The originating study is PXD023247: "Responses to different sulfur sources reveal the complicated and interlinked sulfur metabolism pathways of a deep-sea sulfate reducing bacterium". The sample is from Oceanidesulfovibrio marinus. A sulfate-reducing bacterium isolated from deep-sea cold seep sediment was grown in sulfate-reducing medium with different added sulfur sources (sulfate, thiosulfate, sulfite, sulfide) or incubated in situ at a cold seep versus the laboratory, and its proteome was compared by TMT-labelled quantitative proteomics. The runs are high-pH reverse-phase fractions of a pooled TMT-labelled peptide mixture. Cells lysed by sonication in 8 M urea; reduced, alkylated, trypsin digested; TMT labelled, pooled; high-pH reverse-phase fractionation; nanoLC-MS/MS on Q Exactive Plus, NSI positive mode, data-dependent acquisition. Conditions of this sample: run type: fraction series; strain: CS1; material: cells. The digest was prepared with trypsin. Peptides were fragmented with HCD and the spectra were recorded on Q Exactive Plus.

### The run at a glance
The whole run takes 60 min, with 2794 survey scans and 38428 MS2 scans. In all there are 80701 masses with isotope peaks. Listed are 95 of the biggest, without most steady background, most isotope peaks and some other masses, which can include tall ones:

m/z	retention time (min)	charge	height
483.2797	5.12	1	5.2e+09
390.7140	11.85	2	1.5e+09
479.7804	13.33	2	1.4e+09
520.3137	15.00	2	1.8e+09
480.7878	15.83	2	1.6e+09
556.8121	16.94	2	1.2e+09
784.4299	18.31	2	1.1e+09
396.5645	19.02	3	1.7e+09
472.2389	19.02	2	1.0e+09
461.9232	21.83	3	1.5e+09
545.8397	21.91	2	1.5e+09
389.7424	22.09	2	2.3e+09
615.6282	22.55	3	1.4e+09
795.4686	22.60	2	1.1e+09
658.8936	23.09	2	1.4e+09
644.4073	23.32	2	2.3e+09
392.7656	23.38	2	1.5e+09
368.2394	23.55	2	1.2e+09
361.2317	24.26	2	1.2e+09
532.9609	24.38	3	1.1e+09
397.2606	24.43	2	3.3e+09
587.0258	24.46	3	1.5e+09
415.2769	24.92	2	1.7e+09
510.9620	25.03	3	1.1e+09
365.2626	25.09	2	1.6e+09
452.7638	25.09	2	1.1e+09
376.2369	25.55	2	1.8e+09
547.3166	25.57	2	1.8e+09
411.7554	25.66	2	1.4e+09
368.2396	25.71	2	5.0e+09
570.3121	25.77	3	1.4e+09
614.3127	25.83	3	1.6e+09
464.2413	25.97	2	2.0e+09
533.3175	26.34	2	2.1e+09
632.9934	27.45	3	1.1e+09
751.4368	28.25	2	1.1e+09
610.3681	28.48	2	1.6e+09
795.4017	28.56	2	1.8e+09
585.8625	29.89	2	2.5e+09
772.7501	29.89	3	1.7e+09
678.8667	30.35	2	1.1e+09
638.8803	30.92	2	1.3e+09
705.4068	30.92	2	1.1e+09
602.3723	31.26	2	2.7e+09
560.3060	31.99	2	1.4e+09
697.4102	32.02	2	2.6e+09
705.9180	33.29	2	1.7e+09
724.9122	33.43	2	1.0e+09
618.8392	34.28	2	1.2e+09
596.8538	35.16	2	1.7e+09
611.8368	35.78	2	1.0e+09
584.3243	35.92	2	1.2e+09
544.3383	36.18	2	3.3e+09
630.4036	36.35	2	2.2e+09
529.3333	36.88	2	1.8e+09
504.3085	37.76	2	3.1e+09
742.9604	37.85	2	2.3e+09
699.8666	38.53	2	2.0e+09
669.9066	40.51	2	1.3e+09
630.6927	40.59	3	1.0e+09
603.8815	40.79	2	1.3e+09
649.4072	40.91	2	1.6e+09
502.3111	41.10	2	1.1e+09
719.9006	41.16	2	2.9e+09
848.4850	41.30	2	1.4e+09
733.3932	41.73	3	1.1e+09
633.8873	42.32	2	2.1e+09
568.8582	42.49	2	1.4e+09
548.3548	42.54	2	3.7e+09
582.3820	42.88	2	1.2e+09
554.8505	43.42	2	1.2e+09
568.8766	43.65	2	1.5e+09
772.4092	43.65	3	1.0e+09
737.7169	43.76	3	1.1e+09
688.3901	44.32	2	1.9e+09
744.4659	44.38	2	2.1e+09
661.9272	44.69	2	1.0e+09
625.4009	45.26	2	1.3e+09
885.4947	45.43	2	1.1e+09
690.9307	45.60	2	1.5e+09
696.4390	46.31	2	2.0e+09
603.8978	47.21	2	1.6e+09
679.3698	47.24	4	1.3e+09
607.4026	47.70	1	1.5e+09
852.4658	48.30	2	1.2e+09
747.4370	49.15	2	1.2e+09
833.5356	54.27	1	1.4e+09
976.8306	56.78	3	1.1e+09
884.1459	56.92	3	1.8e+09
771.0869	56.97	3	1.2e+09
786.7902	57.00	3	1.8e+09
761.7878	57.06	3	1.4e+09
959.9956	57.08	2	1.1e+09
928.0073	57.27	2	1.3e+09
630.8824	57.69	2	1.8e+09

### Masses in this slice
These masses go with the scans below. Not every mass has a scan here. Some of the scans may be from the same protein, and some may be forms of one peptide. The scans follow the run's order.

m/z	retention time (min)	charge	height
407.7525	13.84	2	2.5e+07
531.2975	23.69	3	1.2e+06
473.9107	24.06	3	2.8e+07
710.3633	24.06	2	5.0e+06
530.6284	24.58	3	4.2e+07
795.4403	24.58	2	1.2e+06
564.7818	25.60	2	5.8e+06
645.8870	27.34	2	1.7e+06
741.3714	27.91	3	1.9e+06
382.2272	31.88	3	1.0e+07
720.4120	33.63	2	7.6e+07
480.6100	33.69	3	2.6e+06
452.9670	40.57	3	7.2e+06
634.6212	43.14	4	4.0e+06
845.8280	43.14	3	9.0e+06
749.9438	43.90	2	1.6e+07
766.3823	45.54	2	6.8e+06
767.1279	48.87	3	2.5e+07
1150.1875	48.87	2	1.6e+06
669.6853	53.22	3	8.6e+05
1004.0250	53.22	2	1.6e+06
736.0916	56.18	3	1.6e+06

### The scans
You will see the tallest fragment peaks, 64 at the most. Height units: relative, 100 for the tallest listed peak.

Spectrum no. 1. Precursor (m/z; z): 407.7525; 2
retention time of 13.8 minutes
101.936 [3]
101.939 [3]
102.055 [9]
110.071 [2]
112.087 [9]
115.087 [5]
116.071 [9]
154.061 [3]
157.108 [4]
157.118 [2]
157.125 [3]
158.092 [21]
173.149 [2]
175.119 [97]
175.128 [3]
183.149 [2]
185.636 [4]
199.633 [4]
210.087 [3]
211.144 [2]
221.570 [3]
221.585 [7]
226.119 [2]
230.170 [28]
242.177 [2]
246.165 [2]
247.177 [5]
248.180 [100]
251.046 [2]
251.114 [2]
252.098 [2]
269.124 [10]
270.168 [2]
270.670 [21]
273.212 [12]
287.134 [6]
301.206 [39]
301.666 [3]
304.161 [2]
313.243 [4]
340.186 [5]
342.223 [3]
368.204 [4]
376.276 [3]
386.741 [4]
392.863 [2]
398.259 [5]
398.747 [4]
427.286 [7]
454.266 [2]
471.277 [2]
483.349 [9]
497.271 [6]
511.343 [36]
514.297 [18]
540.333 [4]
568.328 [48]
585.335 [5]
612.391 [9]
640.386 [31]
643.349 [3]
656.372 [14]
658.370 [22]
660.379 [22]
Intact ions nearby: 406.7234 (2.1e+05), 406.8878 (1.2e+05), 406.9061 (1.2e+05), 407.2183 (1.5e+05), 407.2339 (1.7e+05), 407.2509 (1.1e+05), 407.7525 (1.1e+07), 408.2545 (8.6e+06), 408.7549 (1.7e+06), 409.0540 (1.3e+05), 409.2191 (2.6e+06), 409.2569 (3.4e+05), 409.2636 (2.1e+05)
Assignment: unidentified

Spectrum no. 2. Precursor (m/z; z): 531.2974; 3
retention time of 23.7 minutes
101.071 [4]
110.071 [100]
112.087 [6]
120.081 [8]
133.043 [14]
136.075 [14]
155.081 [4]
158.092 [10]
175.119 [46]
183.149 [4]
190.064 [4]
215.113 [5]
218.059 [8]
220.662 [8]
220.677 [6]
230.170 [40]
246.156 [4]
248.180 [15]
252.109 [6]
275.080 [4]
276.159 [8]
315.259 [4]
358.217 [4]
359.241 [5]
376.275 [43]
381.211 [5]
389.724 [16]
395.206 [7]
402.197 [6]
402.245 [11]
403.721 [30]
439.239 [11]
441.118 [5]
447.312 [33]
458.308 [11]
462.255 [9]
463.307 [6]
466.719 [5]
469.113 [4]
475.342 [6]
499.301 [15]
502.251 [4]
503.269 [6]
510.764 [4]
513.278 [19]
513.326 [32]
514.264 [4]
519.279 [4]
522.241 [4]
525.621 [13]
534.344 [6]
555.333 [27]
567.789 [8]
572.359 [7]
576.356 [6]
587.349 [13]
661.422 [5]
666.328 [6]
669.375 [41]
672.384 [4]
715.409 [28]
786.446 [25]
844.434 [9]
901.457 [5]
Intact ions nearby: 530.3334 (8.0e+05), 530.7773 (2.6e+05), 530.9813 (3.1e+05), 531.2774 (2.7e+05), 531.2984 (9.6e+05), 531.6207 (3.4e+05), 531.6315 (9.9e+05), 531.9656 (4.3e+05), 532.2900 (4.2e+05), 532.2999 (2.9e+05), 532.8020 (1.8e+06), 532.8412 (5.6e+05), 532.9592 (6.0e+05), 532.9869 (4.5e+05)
Assignment: (+229.16)-PLN(+0.98)NHAQEVLAR
Confidence: 98%
Next best: n/a
What each peak is: Imm-Q (101.07), Imm-H (110.07), Imm-R-NH3 (112.09), y1-NH3 (158.09), y1 (175.12), whole tag (230.17), y2 (246.16), internal NH (252.11), y3 (359.24), b5-NH3 2+ (395.21), b5 2+ (403.72), b6 2+ (439.24), y4 (458.31), y8 2+ (462.26), b7 2+ (503.27), y9-NH3 2+ (510.76), y9 2+ (519.28), p-NH3 3+ (525.62), b3 (555.33), b8 2+ (567.79), y5 (587.35), b4 (669.38), y6 (715.41), y7 (786.45)

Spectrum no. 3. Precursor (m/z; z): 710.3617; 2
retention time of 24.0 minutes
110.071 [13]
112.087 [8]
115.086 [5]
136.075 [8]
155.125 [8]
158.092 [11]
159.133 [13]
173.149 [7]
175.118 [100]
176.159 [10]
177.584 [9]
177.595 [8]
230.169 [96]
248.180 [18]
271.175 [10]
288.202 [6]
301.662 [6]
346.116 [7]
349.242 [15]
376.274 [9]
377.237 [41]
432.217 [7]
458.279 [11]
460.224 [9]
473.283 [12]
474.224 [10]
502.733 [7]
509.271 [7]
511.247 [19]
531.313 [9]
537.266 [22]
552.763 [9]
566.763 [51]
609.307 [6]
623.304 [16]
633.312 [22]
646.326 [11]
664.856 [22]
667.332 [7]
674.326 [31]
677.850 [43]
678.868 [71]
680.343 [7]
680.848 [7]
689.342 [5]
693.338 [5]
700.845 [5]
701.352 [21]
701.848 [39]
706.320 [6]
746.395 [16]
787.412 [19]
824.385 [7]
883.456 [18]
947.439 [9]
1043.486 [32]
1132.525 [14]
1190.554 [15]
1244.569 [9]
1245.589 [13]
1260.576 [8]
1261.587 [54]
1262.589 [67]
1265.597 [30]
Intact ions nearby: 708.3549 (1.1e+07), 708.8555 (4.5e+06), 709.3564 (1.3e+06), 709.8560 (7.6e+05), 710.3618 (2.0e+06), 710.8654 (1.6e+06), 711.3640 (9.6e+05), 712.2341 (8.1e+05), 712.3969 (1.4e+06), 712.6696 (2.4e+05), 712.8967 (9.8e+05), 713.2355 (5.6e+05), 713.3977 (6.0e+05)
Assignment: (+229.16)-FC(+57.02)HLC(+57.02)GQLR
Confidence: 99%
Next best: n/a
What each peak is: Imm-H (110.07), Imm-R-NH3 (112.09), y1-NH3 (158.09), y1 (175.12), whole tag (230.17), y2-NH3 (271.18), y2 (288.20), internal C(+57.02)GQ (346.12), a1 (349.24), b1 (377.24), y4 (473.28), b5 2+ (474.22), b6 2+ (502.73), a2 (509.27), b2 (537.27), b7 2+ (566.76), b8 2+ (623.30), y5 (633.31), a3 (646.33), b3 (674.33), p-H2O 2+ (701.35), p-NH3 2+ (701.85), y6 (746.40), b4 (787.41), y7 (883.46), b5 (947.44), y8 (1043.49), b7 (1132.53)

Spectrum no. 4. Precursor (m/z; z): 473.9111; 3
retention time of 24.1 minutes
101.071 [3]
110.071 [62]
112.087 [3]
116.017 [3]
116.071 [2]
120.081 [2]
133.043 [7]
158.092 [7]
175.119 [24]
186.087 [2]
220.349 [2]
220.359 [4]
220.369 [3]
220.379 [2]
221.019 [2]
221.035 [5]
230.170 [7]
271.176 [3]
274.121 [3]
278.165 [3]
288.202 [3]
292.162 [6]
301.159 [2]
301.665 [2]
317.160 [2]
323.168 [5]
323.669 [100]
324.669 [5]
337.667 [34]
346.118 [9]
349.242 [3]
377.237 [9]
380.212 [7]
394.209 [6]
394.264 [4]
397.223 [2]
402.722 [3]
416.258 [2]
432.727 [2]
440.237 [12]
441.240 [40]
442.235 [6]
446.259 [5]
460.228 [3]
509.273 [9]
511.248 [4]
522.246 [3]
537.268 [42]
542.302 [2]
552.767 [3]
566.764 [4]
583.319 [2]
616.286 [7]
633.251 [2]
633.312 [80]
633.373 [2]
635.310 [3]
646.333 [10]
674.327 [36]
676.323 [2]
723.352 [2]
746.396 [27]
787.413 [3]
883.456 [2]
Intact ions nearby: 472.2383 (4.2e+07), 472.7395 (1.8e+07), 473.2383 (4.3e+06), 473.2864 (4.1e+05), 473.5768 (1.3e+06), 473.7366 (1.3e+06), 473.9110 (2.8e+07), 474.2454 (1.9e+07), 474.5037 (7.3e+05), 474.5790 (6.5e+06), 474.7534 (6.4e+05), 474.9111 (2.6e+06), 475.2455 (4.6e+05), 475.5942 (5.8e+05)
Same neutral mass as scan 3, in a different charge state and at about the same time. The peaks in common include that scan's b3, b4, b7 2+, y1, y2, y5, y6 and y7.
Assignment: (+229.16)-FC(+57.02)HLC(+57.02)GQLR
Confidence: 99%
Next best: n/a
What each peak is: Imm-Q (101.07), Imm-H (110.07), Imm-R-NH3 (112.09), Imm-F (120.08), Imm-C(cam) (133.04), y1-NH3 (158.09), y1 (175.12), internal GQ (186.09), whole tag (230.17), y2-NH3 (271.18), internal LC(+57.02) (274.12), y2 (288.20), y5 2+ (317.16), b3 2+ (337.67), internal C(+57.02)GQ (346.12), a1 (349.24), b1 (377.24), b4 2+ (394.21), y3 (416.26), y7 2+ (442.24), a2 (509.27), y8 2+ (522.25), b2 (537.27), b7 2+ (566.76), y5-NH3 (616.29), y5 (633.31), a3 (646.33), b3 (674.33), y6 (746.40), b4 (787.41), y7 (883.46)

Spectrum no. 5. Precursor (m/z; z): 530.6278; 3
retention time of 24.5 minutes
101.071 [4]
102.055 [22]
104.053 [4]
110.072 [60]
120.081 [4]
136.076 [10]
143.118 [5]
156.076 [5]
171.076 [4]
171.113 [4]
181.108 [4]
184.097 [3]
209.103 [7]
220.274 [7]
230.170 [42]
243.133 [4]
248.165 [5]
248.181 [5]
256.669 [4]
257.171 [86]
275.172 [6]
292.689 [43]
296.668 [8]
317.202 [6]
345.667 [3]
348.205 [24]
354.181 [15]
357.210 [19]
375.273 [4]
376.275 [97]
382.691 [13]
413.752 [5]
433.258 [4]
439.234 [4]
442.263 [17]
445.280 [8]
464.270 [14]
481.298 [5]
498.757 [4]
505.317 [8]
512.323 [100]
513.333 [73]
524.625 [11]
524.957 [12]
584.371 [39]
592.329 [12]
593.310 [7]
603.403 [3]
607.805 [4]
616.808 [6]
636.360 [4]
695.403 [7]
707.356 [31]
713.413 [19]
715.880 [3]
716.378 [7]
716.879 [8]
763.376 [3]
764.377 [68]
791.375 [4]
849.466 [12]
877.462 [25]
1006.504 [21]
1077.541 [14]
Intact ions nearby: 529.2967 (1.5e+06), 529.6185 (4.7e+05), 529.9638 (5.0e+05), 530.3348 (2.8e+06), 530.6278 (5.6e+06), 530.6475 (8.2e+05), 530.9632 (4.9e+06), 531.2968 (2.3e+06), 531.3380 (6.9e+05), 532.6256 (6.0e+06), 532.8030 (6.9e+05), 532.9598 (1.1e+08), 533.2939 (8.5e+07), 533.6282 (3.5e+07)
Assignment: (+229.16)-SFQDGLEAHK(+229.16)
Confidence: 99%
Next best: n/a
What each peak is: Imm-Q (101.07), Imm-E (102.06), Imm-H (110.07), Imm-F (120.08), internal GL-CO (143.12), internal GL (171.11), internal AH-CO (181.11), internal AH (209.10), whole tag (230.17), internal LE (243.13), y2 2+ (257.17), y3 2+ (292.69), b1 (317.20), y4-H2O 2+ (348.21), y4 2+ (357.21), y1 (376.28), y5 2+ (413.75), y6-H2O 2+ (433.26), y6 2+ (442.26), b2 (464.27), y2 (513.33), p-H2O 3+ (524.63), p-NH3 3+ (524.96), y3 (584.37), b3 (592.33), b9 2+ (607.81), y4-H2O (695.40), b4 (707.36), y4 (713.41), b5 (764.38), a6 (849.47), b6 (877.46), b7 (1006.50), b8 (1077.54)

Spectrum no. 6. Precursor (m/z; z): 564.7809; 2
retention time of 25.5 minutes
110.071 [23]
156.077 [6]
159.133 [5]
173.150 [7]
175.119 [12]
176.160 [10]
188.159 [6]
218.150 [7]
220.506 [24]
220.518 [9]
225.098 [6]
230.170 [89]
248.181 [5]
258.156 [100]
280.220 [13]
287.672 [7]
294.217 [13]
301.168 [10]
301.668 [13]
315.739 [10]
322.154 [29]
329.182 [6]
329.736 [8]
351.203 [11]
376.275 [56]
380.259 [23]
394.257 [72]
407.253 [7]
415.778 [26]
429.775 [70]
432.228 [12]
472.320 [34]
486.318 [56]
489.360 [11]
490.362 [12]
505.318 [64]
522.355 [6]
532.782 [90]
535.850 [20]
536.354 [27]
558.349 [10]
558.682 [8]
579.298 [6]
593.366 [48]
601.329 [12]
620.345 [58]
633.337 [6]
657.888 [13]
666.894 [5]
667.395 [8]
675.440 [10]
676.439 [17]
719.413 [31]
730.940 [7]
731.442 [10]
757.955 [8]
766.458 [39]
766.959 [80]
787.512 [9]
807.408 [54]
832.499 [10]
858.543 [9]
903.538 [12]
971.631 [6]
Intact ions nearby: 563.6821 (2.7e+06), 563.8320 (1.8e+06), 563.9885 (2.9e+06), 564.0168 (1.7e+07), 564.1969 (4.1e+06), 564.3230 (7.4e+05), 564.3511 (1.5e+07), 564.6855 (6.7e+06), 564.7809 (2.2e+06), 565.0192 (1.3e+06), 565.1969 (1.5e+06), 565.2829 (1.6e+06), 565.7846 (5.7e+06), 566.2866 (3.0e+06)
Assignment: (+229.16)-SDFLDM(+15.99)R
Confidence: 90%
Next best: n/a
What each peak is: y1 (175.12), whole tag (230.17), y2-CH4SO (258.16), y2 (322.15), b2 (432.23), p-CH4SO 2+ (532.78), b3 (579.30), y5-CH4SO (633.34), b5 (807.41)

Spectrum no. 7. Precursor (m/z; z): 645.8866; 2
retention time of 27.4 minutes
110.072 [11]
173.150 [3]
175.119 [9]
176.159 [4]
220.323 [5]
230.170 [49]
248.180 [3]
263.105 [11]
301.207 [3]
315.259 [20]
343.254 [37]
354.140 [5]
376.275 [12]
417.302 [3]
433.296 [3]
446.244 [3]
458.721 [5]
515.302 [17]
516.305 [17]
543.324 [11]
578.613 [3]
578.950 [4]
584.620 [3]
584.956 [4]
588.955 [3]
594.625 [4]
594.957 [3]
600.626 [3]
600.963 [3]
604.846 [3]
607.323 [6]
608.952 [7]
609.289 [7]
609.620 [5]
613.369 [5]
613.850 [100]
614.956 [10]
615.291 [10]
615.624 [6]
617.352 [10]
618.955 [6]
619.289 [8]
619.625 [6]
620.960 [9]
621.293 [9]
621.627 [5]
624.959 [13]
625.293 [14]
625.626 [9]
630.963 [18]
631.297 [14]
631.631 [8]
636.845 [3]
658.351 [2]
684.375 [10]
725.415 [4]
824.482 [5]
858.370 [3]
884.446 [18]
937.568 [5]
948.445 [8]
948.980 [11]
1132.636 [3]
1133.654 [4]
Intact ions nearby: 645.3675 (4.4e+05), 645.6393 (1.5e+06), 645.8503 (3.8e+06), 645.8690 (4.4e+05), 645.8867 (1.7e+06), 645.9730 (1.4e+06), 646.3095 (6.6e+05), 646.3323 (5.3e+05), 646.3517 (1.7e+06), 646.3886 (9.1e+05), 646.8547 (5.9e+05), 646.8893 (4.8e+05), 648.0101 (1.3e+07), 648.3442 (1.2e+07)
Assignment: unknown

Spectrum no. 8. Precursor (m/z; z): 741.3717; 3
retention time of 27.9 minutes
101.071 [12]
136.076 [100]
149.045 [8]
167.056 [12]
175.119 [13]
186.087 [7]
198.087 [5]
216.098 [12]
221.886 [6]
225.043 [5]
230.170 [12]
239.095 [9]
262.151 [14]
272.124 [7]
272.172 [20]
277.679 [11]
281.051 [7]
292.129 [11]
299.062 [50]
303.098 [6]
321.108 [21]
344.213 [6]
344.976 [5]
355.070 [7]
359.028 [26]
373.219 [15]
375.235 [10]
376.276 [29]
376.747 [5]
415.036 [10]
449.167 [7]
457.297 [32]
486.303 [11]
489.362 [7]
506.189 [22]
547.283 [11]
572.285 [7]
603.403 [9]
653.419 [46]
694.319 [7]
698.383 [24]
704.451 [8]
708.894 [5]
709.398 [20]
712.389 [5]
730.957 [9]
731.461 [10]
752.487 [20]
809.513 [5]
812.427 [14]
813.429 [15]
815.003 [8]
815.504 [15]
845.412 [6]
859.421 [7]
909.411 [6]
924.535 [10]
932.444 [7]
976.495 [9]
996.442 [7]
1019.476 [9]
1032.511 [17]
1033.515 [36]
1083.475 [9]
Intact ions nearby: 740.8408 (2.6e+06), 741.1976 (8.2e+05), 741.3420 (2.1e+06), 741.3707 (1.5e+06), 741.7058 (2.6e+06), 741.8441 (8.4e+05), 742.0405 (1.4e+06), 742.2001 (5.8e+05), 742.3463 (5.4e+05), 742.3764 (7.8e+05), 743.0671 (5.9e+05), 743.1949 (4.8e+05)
Assignment: (+229.16)-NIPVVGDSQSSSQM(+15.99)GDISR
Confidence: 99%
Next best: n/a
What each peak is: Imm-Q (101.07), y1 (175.12), whole tag (230.17), y2 (262.15), internal VGD (272.12), b1 (344.21), y3 (375.24), b2 (457.30), y5 (547.28), b4 (653.42), y6 (694.32), b5 (752.49), b6 (809.51), y8-CH4SO (845.41), y8 (909.41), b7 (924.54), y9-CH4SO (932.44), y9 (996.44), y10-CH4SO (1019.48), y10 (1083.48)

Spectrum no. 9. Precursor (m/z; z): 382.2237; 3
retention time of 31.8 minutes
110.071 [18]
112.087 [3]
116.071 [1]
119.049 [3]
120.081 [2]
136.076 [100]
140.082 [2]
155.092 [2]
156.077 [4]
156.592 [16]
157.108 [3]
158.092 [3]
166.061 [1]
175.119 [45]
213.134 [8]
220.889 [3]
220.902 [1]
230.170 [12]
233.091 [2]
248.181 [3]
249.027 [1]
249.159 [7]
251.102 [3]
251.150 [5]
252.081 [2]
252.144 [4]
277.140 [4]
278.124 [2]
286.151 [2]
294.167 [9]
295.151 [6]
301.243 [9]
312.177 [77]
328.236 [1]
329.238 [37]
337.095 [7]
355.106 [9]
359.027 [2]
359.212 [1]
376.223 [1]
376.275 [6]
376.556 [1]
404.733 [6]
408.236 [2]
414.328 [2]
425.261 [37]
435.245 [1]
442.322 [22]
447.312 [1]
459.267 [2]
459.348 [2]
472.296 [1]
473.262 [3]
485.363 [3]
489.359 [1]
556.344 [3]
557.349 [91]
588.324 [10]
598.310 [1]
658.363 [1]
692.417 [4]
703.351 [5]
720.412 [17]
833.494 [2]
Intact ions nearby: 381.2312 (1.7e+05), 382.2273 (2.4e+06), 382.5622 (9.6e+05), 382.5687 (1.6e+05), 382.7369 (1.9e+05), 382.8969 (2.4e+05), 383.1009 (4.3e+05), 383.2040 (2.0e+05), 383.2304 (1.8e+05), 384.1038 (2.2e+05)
Assignment: (+229.16)-VLDYLHR
Confidence: 90%
Next best: n/a
What each peak is: Imm-H (110.07), Imm-R-NH3 (112.09), Imm-Y (136.08), y2 2+ (156.59), y1-H2O (157.11), y1-NH3 (158.09), y1 (175.12), y3 2+ (213.13), whole tag (230.17), internal LH (251.15), y4-NH3 2+ (286.15), y2-H2O (294.17), y2-NH3 (295.15), a1 (301.24), y2 (312.18), b1 (329.24), p-H2O 3+ (376.22), p-H2O 3+ isotope (376.56), y3-NH3 (408.24), a2 (414.33), y3 (425.26), b2 (442.32), b3 (557.35), y4 (588.32), a4 (692.42), y5 (703.35), b4 (720.41), b5 (833.49)

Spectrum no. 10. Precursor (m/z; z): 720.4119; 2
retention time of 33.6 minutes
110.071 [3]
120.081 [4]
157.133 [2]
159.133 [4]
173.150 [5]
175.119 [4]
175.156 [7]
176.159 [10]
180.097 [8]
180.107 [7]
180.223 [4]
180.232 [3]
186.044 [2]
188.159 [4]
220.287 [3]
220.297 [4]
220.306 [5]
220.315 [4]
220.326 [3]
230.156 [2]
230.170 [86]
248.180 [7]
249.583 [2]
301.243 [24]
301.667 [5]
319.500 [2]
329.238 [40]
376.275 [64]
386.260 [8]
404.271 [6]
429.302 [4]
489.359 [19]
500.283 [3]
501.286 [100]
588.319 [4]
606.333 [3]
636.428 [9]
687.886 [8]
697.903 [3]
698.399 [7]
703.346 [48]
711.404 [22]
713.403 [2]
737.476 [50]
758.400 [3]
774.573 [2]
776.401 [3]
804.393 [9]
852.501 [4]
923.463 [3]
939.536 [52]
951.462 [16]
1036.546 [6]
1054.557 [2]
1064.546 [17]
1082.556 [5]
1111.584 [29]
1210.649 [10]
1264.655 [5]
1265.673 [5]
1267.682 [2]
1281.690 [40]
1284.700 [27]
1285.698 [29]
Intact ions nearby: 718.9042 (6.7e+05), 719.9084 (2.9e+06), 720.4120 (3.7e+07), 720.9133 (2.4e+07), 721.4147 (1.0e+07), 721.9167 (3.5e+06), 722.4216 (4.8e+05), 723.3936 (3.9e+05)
Assignment: (+229.16)-VGDSDTFIK(+229.16)
Confidence: 99%
Next best: n/a
What each peak is: Imm-F (120.08), whole tag (230.17), a1 (301.24), b1 (329.24), y1 (376.28), b2 (386.26), y2 (489.36), b3 (501.29), b4 (588.32), y3 (636.43), b5 (703.35), p-H2O 2+ (711.40), y4 (737.48), a6 (776.40), b6 (804.39), y5 (852.50), a7 (923.46), y6 (939.54), b7 (951.46), y7-H2O (1036.55), y7 (1054.56), b8 (1064.55), y8 (1111.58)

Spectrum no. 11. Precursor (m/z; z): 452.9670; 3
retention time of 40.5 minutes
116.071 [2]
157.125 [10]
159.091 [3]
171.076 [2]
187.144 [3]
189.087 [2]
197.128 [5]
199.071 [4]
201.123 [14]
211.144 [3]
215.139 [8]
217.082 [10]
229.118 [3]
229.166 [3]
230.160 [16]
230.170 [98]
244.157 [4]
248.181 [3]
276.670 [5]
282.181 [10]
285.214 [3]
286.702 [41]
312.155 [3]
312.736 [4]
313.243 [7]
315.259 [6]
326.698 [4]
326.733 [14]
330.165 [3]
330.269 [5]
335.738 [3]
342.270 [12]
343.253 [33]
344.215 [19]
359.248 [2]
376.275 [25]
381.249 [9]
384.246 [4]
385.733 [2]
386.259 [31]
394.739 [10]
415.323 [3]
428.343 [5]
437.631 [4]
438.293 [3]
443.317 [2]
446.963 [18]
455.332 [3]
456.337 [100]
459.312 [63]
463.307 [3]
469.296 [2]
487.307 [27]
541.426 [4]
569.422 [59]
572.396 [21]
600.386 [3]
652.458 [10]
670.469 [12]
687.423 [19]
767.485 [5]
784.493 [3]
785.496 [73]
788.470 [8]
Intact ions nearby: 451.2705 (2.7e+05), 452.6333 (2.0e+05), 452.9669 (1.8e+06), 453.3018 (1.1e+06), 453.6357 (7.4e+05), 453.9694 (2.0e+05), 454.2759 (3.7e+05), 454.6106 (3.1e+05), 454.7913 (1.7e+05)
Assignment: (+229.16)-LIITDVK(+229.16)P
Confidence: 98%
Next best: n/a
What each peak is: y1 (116.07), internal IT-CO (187.14), internal TD-CO (189.09), internal IT-H2O (197.13), internal TD-H2O (199.07), internal IT (215.14), internal TD (217.08), whole tag (230.17), y3 2+ (286.70), internal ITD-H2O (312.16), a1 (315.26), internal ITD (330.17), b1 (343.25), y4 2+ (344.22), y5-H2O 2+ (385.73), y5 2+ (394.74), a2 (428.34), p-H2O 3+ (446.96), b2 (456.34), a3 (541.43), b3 (569.42), y3 (572.40), b4-H2O (652.46), b4 (670.47), y4 (687.42), b5-H2O (767.49), b5 (785.50), y5 (788.47)

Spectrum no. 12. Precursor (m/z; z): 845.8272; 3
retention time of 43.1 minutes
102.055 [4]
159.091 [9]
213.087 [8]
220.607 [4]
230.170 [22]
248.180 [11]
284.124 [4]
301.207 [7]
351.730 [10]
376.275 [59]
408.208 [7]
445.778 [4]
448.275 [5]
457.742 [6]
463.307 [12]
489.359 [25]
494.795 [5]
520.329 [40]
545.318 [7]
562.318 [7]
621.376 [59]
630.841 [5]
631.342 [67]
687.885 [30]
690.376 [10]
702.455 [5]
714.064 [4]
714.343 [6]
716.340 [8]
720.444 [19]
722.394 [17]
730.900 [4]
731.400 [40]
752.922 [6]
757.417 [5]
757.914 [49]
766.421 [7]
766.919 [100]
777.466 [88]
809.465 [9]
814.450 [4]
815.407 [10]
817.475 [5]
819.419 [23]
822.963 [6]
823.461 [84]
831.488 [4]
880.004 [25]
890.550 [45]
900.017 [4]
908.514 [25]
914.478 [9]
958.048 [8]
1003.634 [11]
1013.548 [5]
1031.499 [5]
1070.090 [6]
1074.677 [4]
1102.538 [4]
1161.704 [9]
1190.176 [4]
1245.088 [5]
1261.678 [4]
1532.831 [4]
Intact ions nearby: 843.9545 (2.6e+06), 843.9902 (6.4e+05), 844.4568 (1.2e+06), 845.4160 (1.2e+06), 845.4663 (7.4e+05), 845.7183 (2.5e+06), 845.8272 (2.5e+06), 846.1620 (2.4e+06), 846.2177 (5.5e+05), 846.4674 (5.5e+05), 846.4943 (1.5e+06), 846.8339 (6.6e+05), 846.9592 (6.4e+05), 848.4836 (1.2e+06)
Assignment: (+229.16)-K(+229.16)DNTATGDISAIIGVTGSK(+229.16)
Confidence: 99%
Next best: n/a
What each peak is: whole tag (230.17), b2 2+ (351.73), y1 (376.28), y7 2+ (445.78), y2 (463.31), b5 2+ (494.80), y3 (520.33), b6 2+ (545.32), y4 (621.38), b8 2+ (631.34), b9 2+ (687.89), b2 (702.46), y5 (720.44), b10-H2O 2+ (722.39), b10 2+ (731.40), b11-H2O 2+ (757.91), b11 2+ (766.92), y6 (777.47), b12-H2O 2+ (814.45), b12 2+ (823.46), b13 2+ (880.00), y7 (890.55), b14 2+ (908.51), b15 2+ (958.05), y8 (1003.63), y9 (1074.68), y10 (1161.70), b8 (1261.68), b11 (1532.83)

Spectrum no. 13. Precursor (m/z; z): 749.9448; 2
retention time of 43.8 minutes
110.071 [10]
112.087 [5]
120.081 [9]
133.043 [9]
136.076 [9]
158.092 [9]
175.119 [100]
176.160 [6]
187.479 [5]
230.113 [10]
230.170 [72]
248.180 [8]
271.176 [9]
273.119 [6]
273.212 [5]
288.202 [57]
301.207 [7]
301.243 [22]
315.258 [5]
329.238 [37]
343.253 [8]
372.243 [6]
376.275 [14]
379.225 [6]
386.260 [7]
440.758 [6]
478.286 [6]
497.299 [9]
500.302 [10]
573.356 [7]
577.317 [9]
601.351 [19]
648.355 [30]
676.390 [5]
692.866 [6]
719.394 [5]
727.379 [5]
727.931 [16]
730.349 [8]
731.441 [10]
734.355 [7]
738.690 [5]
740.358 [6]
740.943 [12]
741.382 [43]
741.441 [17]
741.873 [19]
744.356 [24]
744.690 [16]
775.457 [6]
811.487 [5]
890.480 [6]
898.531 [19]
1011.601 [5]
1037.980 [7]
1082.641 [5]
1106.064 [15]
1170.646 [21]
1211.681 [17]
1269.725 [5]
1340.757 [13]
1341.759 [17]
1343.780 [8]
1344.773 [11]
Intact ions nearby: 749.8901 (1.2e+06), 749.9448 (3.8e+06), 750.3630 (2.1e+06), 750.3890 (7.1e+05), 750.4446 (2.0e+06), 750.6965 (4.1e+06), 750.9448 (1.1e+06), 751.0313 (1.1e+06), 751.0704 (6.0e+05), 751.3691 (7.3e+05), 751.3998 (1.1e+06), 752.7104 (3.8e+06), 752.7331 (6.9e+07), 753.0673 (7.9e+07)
Assignment: (+229.16)-VGNTPLSLAELR
Confidence: 99%
Next best: n/a
What each peak is: Imm-R-NH3 (112.09), y1-NH3 (158.09), y1 (175.12), whole tag (230.17), y2-NH3 (271.18), internal GNT (273.12), y2 (288.20), a1 (301.24), b1 (329.24), b2 (386.26), b3 (500.30), a4 (573.36), y11-NH3 2+ (577.32), b4 (601.35), p-H2O 2+ (740.94), p-H2O 2+ isotope (741.44), b6 (811.49), b8 (1011.60), b9 (1082.64), y11 (1170.65), b10 (1211.68)

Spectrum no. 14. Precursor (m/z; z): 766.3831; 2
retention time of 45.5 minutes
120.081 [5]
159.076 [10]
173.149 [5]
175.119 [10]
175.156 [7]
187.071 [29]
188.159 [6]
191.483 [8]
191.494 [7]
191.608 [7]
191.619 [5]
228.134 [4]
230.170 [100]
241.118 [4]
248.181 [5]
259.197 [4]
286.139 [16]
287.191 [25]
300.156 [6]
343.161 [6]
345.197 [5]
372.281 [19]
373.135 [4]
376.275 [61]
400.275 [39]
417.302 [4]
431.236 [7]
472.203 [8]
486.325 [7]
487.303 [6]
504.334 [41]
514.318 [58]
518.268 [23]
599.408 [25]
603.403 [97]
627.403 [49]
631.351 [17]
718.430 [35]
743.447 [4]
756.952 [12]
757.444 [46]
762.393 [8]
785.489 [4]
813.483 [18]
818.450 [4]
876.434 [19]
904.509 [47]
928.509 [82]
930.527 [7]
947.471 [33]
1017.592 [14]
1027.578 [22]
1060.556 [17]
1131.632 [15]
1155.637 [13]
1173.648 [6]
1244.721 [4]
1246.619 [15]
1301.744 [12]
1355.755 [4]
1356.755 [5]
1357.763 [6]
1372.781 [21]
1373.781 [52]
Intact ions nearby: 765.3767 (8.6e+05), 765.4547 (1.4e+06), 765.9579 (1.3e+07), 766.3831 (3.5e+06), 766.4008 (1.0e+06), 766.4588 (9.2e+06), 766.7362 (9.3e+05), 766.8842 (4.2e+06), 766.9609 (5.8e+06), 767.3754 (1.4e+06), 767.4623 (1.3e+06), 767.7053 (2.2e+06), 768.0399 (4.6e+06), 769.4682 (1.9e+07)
Assignment: DAVGEIANMISGQAR
Confidence: 99%
Next best: n/a
What each peak is: a2 (159.08), y1 (175.12), b2 (187.07), b3 (286.14), b4 (343.16), y4 (431.24), b5 (472.20), y5 (518.27), y6 (631.35), y7 (762.39), y8 (876.43), y9 (947.47), y10 (1060.56), y12 (1246.62)

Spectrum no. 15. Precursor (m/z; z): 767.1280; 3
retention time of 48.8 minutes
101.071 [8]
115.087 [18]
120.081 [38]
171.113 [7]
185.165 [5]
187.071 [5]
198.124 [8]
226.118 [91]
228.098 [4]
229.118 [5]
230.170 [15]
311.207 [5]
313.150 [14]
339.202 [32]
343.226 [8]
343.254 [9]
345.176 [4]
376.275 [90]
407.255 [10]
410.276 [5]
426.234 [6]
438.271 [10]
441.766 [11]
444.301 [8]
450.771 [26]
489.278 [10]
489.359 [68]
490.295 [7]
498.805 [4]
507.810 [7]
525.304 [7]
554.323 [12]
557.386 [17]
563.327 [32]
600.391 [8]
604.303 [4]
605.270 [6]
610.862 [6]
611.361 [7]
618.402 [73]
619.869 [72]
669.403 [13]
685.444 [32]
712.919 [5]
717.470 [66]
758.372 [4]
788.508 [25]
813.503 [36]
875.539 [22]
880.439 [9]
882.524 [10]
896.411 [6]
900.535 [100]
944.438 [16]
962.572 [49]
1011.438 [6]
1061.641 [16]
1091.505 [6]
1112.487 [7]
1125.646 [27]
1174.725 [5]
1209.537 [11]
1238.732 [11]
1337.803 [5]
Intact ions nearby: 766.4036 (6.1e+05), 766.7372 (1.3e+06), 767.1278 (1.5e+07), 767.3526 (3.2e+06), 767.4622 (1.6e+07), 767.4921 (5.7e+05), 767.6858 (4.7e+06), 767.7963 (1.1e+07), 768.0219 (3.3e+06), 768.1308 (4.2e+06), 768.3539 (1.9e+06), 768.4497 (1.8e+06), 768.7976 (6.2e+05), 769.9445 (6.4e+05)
Assignment: (+229.16)-LTLQQSPQLVSSAVEIK(+229.16)
Confidence: 99%
Next best: n/a
What each peak is: Imm-Q (101.07), internal AV (171.11), internal PQ-CO (198.12), internal PQ (226.12), internal VE (229.12), whole tag (230.17), internal QSP (313.15), internal PQL (339.20), b1 (343.25), internal VSSA (345.18), y1 (376.28), internal SPQL (426.23), y6 2+ (438.27), b2 (444.30), y2 (489.36), internal PQLVS (525.30), b3 (557.39), y3-H2O (600.39), y3 (618.40), b4 (685.44), y4 (717.47), y5 (788.51), b5 (813.50), y6 (875.54), b6-H2O (882.52), b6 (900.54), y7 (962.57), y8 (1061.64), b8 (1125.65), y9 (1174.73), b9 (1238.73), b10 (1337.80)

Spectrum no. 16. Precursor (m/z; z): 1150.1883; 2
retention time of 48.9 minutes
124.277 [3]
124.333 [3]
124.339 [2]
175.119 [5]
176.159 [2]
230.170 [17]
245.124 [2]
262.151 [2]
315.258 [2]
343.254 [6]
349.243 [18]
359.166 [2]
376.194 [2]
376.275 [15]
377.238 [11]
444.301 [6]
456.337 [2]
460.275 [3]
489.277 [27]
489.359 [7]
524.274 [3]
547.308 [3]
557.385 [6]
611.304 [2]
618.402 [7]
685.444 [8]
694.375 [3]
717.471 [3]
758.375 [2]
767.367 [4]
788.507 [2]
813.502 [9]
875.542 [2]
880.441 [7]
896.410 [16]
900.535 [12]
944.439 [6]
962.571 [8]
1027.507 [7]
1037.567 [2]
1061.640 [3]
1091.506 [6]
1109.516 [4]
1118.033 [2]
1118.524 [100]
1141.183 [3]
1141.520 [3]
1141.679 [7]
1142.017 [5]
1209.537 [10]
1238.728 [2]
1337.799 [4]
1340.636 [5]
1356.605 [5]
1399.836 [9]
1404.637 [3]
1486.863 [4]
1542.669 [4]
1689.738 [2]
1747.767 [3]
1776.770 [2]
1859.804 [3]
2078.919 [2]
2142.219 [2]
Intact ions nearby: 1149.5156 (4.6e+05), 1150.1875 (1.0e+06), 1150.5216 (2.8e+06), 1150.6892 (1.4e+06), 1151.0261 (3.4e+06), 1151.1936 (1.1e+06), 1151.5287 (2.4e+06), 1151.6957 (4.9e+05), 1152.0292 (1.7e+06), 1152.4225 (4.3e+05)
Same neutral mass as scan 15, in a different charge state and at about the same time. The peaks in common include scan 15's y1, y2, y3, y4, y5, y6, y7 and y8.
Assignment: (+229.16)-LTLQQSPQLVSSAVEIK(+229.16)
Confidence: 99%
Next best: n/a
What each peak is: whole tag (230.17), a1 (315.26), b1 (343.25), y1 (376.28), b2 (444.30), y2 (489.36), b3 (557.39), y3 (618.40), b4 (685.44), y4 (717.47), y5 (788.51), b5 (813.50), y6 (875.54), b6 (900.54), y7 (962.57), y8 (1061.64), p-H2O 2+ (1141.18), p-NH3 2+ (1141.68), b9 (1238.73), b10 (1337.80), y11 (1399.84), y12 (1486.86)

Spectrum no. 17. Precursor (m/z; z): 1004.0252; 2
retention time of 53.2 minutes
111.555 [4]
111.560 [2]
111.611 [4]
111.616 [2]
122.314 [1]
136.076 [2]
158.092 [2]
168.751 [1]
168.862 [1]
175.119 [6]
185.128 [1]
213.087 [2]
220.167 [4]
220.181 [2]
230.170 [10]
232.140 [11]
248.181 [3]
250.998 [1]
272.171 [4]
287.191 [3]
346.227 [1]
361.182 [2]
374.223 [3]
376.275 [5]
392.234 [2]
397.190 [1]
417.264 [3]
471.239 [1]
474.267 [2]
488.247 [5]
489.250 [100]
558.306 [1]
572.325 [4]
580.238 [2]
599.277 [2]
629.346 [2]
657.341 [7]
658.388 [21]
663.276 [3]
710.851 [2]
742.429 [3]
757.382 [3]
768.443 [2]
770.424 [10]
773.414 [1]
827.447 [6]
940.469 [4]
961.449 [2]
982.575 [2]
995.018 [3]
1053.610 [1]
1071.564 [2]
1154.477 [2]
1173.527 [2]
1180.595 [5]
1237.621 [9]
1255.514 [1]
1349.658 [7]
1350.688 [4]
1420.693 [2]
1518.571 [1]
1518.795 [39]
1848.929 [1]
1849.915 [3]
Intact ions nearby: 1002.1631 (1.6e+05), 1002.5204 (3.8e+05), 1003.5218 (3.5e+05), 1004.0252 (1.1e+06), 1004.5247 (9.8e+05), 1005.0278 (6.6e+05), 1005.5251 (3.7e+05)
Assignment: (+229.16)-GSDPALGPFYDAILEGR
Confidence: 99%
Next best: n/a
What each peak is: Imm-Y (136.08), y1-NH3 (158.09), y1 (175.12), internal AL (185.13), internal DP (213.09), whole tag (230.17), y2 (232.14), b1 (287.19), a2 (346.23), y3 (361.18), b2 (374.22), b3-H2O (471.24), y4 (474.27), b3 (489.25), a5 (629.35), b5 (657.34), y6 (658.39), a6 (742.43), b6 (770.42), y7 (773.41), b7 (827.45), p-H2O 2+ (995.02), b9 (1071.56), y10 (1180.60), y11 (1237.62), b11 (1349.66), b12 (1420.69), y14 (1518.80)

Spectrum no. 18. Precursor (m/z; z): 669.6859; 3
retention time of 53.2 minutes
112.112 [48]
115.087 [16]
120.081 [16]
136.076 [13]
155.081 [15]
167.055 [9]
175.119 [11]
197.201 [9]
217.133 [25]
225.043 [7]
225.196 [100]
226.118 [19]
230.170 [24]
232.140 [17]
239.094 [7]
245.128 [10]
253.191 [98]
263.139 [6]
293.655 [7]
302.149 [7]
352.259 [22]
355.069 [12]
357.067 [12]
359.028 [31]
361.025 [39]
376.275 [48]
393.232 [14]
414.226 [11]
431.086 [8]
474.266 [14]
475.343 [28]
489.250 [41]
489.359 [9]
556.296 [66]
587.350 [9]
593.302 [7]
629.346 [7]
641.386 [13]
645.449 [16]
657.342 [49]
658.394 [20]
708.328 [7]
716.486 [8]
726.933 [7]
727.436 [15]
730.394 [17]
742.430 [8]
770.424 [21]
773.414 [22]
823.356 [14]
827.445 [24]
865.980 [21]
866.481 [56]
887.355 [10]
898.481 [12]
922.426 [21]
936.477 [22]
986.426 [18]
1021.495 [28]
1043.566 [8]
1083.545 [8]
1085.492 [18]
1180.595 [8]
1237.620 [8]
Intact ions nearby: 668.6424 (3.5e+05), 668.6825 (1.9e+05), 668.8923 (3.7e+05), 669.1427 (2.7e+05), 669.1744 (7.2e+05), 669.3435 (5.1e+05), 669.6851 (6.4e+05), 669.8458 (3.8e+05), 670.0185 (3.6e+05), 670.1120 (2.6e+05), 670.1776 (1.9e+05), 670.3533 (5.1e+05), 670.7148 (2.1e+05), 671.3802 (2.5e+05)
The same neutral mass as scan 17, at another charge and at about the same time. The peaks in common include scan 17's b6, b7, y1, y2, y4, y7, y10 and y11.
Assignment: (+229.16)-GSDPALGPFYDAILEGR
Confidence: 99%
Next best: n/a
What each peak is: Imm-F (120.08), Imm-Y (136.08), y1 (175.12), whole tag (230.17), y2 (232.14), internal GPF (302.15), y4 (474.27), b3 (489.25), y5 (587.35), a5 (629.35), b5 (657.34), a6 (742.43), b6 (770.42), y7 (773.41), b7 (827.45), y8 (936.48), y9 (1083.55), y10 (1180.60), y11 (1237.62)

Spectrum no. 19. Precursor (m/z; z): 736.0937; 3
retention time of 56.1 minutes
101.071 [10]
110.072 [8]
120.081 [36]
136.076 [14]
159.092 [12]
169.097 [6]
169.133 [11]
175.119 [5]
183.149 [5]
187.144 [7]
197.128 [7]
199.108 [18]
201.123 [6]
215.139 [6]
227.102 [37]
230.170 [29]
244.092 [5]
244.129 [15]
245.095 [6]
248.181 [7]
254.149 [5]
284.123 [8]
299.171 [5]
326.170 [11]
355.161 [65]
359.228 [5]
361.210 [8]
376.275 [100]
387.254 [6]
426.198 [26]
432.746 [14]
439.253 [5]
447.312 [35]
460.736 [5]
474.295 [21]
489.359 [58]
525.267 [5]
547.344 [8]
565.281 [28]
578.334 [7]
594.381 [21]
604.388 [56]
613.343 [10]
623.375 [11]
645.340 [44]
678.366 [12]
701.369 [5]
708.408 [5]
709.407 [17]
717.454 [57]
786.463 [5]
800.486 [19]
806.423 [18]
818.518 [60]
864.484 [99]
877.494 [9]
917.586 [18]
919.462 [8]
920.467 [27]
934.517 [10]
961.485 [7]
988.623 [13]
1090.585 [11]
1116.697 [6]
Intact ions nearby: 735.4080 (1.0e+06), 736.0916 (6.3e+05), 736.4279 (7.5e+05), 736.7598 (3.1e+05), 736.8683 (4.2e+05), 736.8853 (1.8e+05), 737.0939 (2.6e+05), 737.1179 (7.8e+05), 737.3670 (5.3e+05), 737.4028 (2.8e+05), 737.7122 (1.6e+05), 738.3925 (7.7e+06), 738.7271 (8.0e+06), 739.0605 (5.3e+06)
Assignment: (+229.16)-GFLGLM(+15.99)PEQAVTLDLK(+229.16)
Confidence: 99%
Next best: n/a
What each peak is: Imm-Q (101.07), Imm-F (120.08), internal TL-CO (187.14), internal TL-H2O (197.13), internal PE-CO (199.11), internal VT (201.12), internal TL (215.14), internal PE (227.10), whole tag (230.17), internal M(+15.99)P (245.10), internal QAV (299.17), internal PEQ (355.16), y1 (376.28), internal PEQA (426.20), y2 (489.36), internal PEQAV (525.27), b3 (547.34), y3 (604.39), b5 (717.45), b6-CH4SO (800.49), y5 (818.52), b6 (864.48), y6 (917.59), y7 (988.62), b8 (1090.59)
Likely co-fragmented peptide: (+229.16)-GYDLQNPVEENIFDM(+15.99)GPADFAK(+229.16), charge 4, m/z 736.87; its peaks: y2 (447.31), b3 (565.28), y3 (594.38), b4 (678.37), y4 (709.41), b5 (806.42), y6 (877.49), b6 (920.47), y7 (934.52)

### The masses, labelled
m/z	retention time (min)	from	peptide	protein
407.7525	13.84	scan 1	not assigned	-
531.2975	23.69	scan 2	(+229.16)-PLN(+0.98)NHAQEVLAR	ADP-heptose synthase (A0ABX6ND00)
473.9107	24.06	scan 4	(+229.16)-FC(+57.02)HLC(+57.02)GQLR	HD domain-containing protein (A0A6P1ZL83)
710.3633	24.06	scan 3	(+229.16)-FC(+57.02)HLC(+57.02)GQLR	HD domain-containing protein (A0A6P1ZL83)
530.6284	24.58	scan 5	(+229.16)-SFQDGLEAHK(+229.16)	HD domain-containing protein (A0A6P1ZL83)
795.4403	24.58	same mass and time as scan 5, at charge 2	(+229.16)-SFQDGLEAHK(+229.16)	HD domain-containing protein (A0A6P1ZL83)
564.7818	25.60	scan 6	(+229.16)-SDFLDM(+15.99)R	TolC family protein (A0ABX6NCT7)
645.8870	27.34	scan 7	not assigned	-
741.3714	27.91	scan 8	(+229.16)-NIPVVGDSQSSSQM(+15.99)GDISR	ADP-heptose synthase (A0ABX6ND00)
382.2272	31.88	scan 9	(+229.16)-VLDYLHR	TraB/GumN family protein (A0ABX6NF07)
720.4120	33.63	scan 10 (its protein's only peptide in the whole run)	(+229.16)-VGDSDTFIK(+229.16)	HypC/HybG/HupF family hydrogenase formation chaperone (A0A6P1ZLW3) (rests on one peptide)
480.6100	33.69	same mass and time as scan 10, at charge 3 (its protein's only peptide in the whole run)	(+229.16)-VGDSDTFIK(+229.16)	HypC/HybG/HupF family hydrogenase formation chaperone (A0A6P1ZLW3) (rests on one peptide)
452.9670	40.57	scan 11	(+229.16)-LIITDVK(+229.16)P	HD domain-containing protein (A0A6P1ZL83)
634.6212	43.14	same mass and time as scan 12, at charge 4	(+229.16)-K(+229.16)DNTATGDISAIIGVTGSK(+229.16)	Chemotaxis protein CheX (A0A6P1ZDF9)
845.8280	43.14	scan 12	(+229.16)-K(+229.16)DNTATGDISAIIGVTGSK(+229.16)	Chemotaxis protein CheX (A0A6P1ZDF9)
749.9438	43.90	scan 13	(+229.16)-VGNTPLSLAELR	ADP-heptose synthase (A0ABX6ND00)
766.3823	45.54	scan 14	DAVGEIANMISGQAR	Chemotaxis protein CheX (A0A6P1ZDF9)
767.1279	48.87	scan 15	(+229.16)-LTLQQSPQLVSSAVEIK(+229.16)	TolC family protein (A0ABX6NCT7)
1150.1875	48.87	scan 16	(+229.16)-LTLQQSPQLVSSAVEIK(+229.16)	TolC family protein (A0ABX6NCT7)
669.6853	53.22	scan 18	(+229.16)-GSDPALGPFYDAILEGR	TraB/GumN family protein (A0ABX6NF07)
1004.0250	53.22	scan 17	(+229.16)-GSDPALGPFYDAILEGR	TraB/GumN family protein (A0ABX6NF07)
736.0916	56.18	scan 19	(+229.16)-GFLGLM(+15.99)PEQAVTLDLK(+229.16)	TolC family protein (A0ABX6NCT7)

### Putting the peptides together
- Scans 2, 8 and 13: 3 peptides of ADP-heptose synthase (E8L03_01220, A0ABX6ND00). These scans cover residues 2-13, 342-360 and 475-486 of its 496 residues.
- Scans 3, 4, 5 and 11: 3 peptides of HD domain-containing protein (DQK91_01920, A0A6P1ZL83). These scans cover residues 78-85, 175-184 and 203-211 of its 418 residues.
- Scans 6, 15, 16 and 19: 3 peptides of TolC family protein (E8L03_05520, A0ABX6NCT7). These scans cover residues 76-92, 246-261 and 373-379 of its 467 residues.
- Scans 9, 17 and 18: 2 peptides of TraB/GumN family protein (E8L03_09500, A0ABX6NF07). These scans cover residues 249-265 and 273-279 of its 324 residues.
- Scans 12 and 14: 2 peptides of Chemotaxis protein CheX (DQK91_15550, A0A6P1ZDF9). These scans cover residues 38-56 and 90-104 of its 156 residues.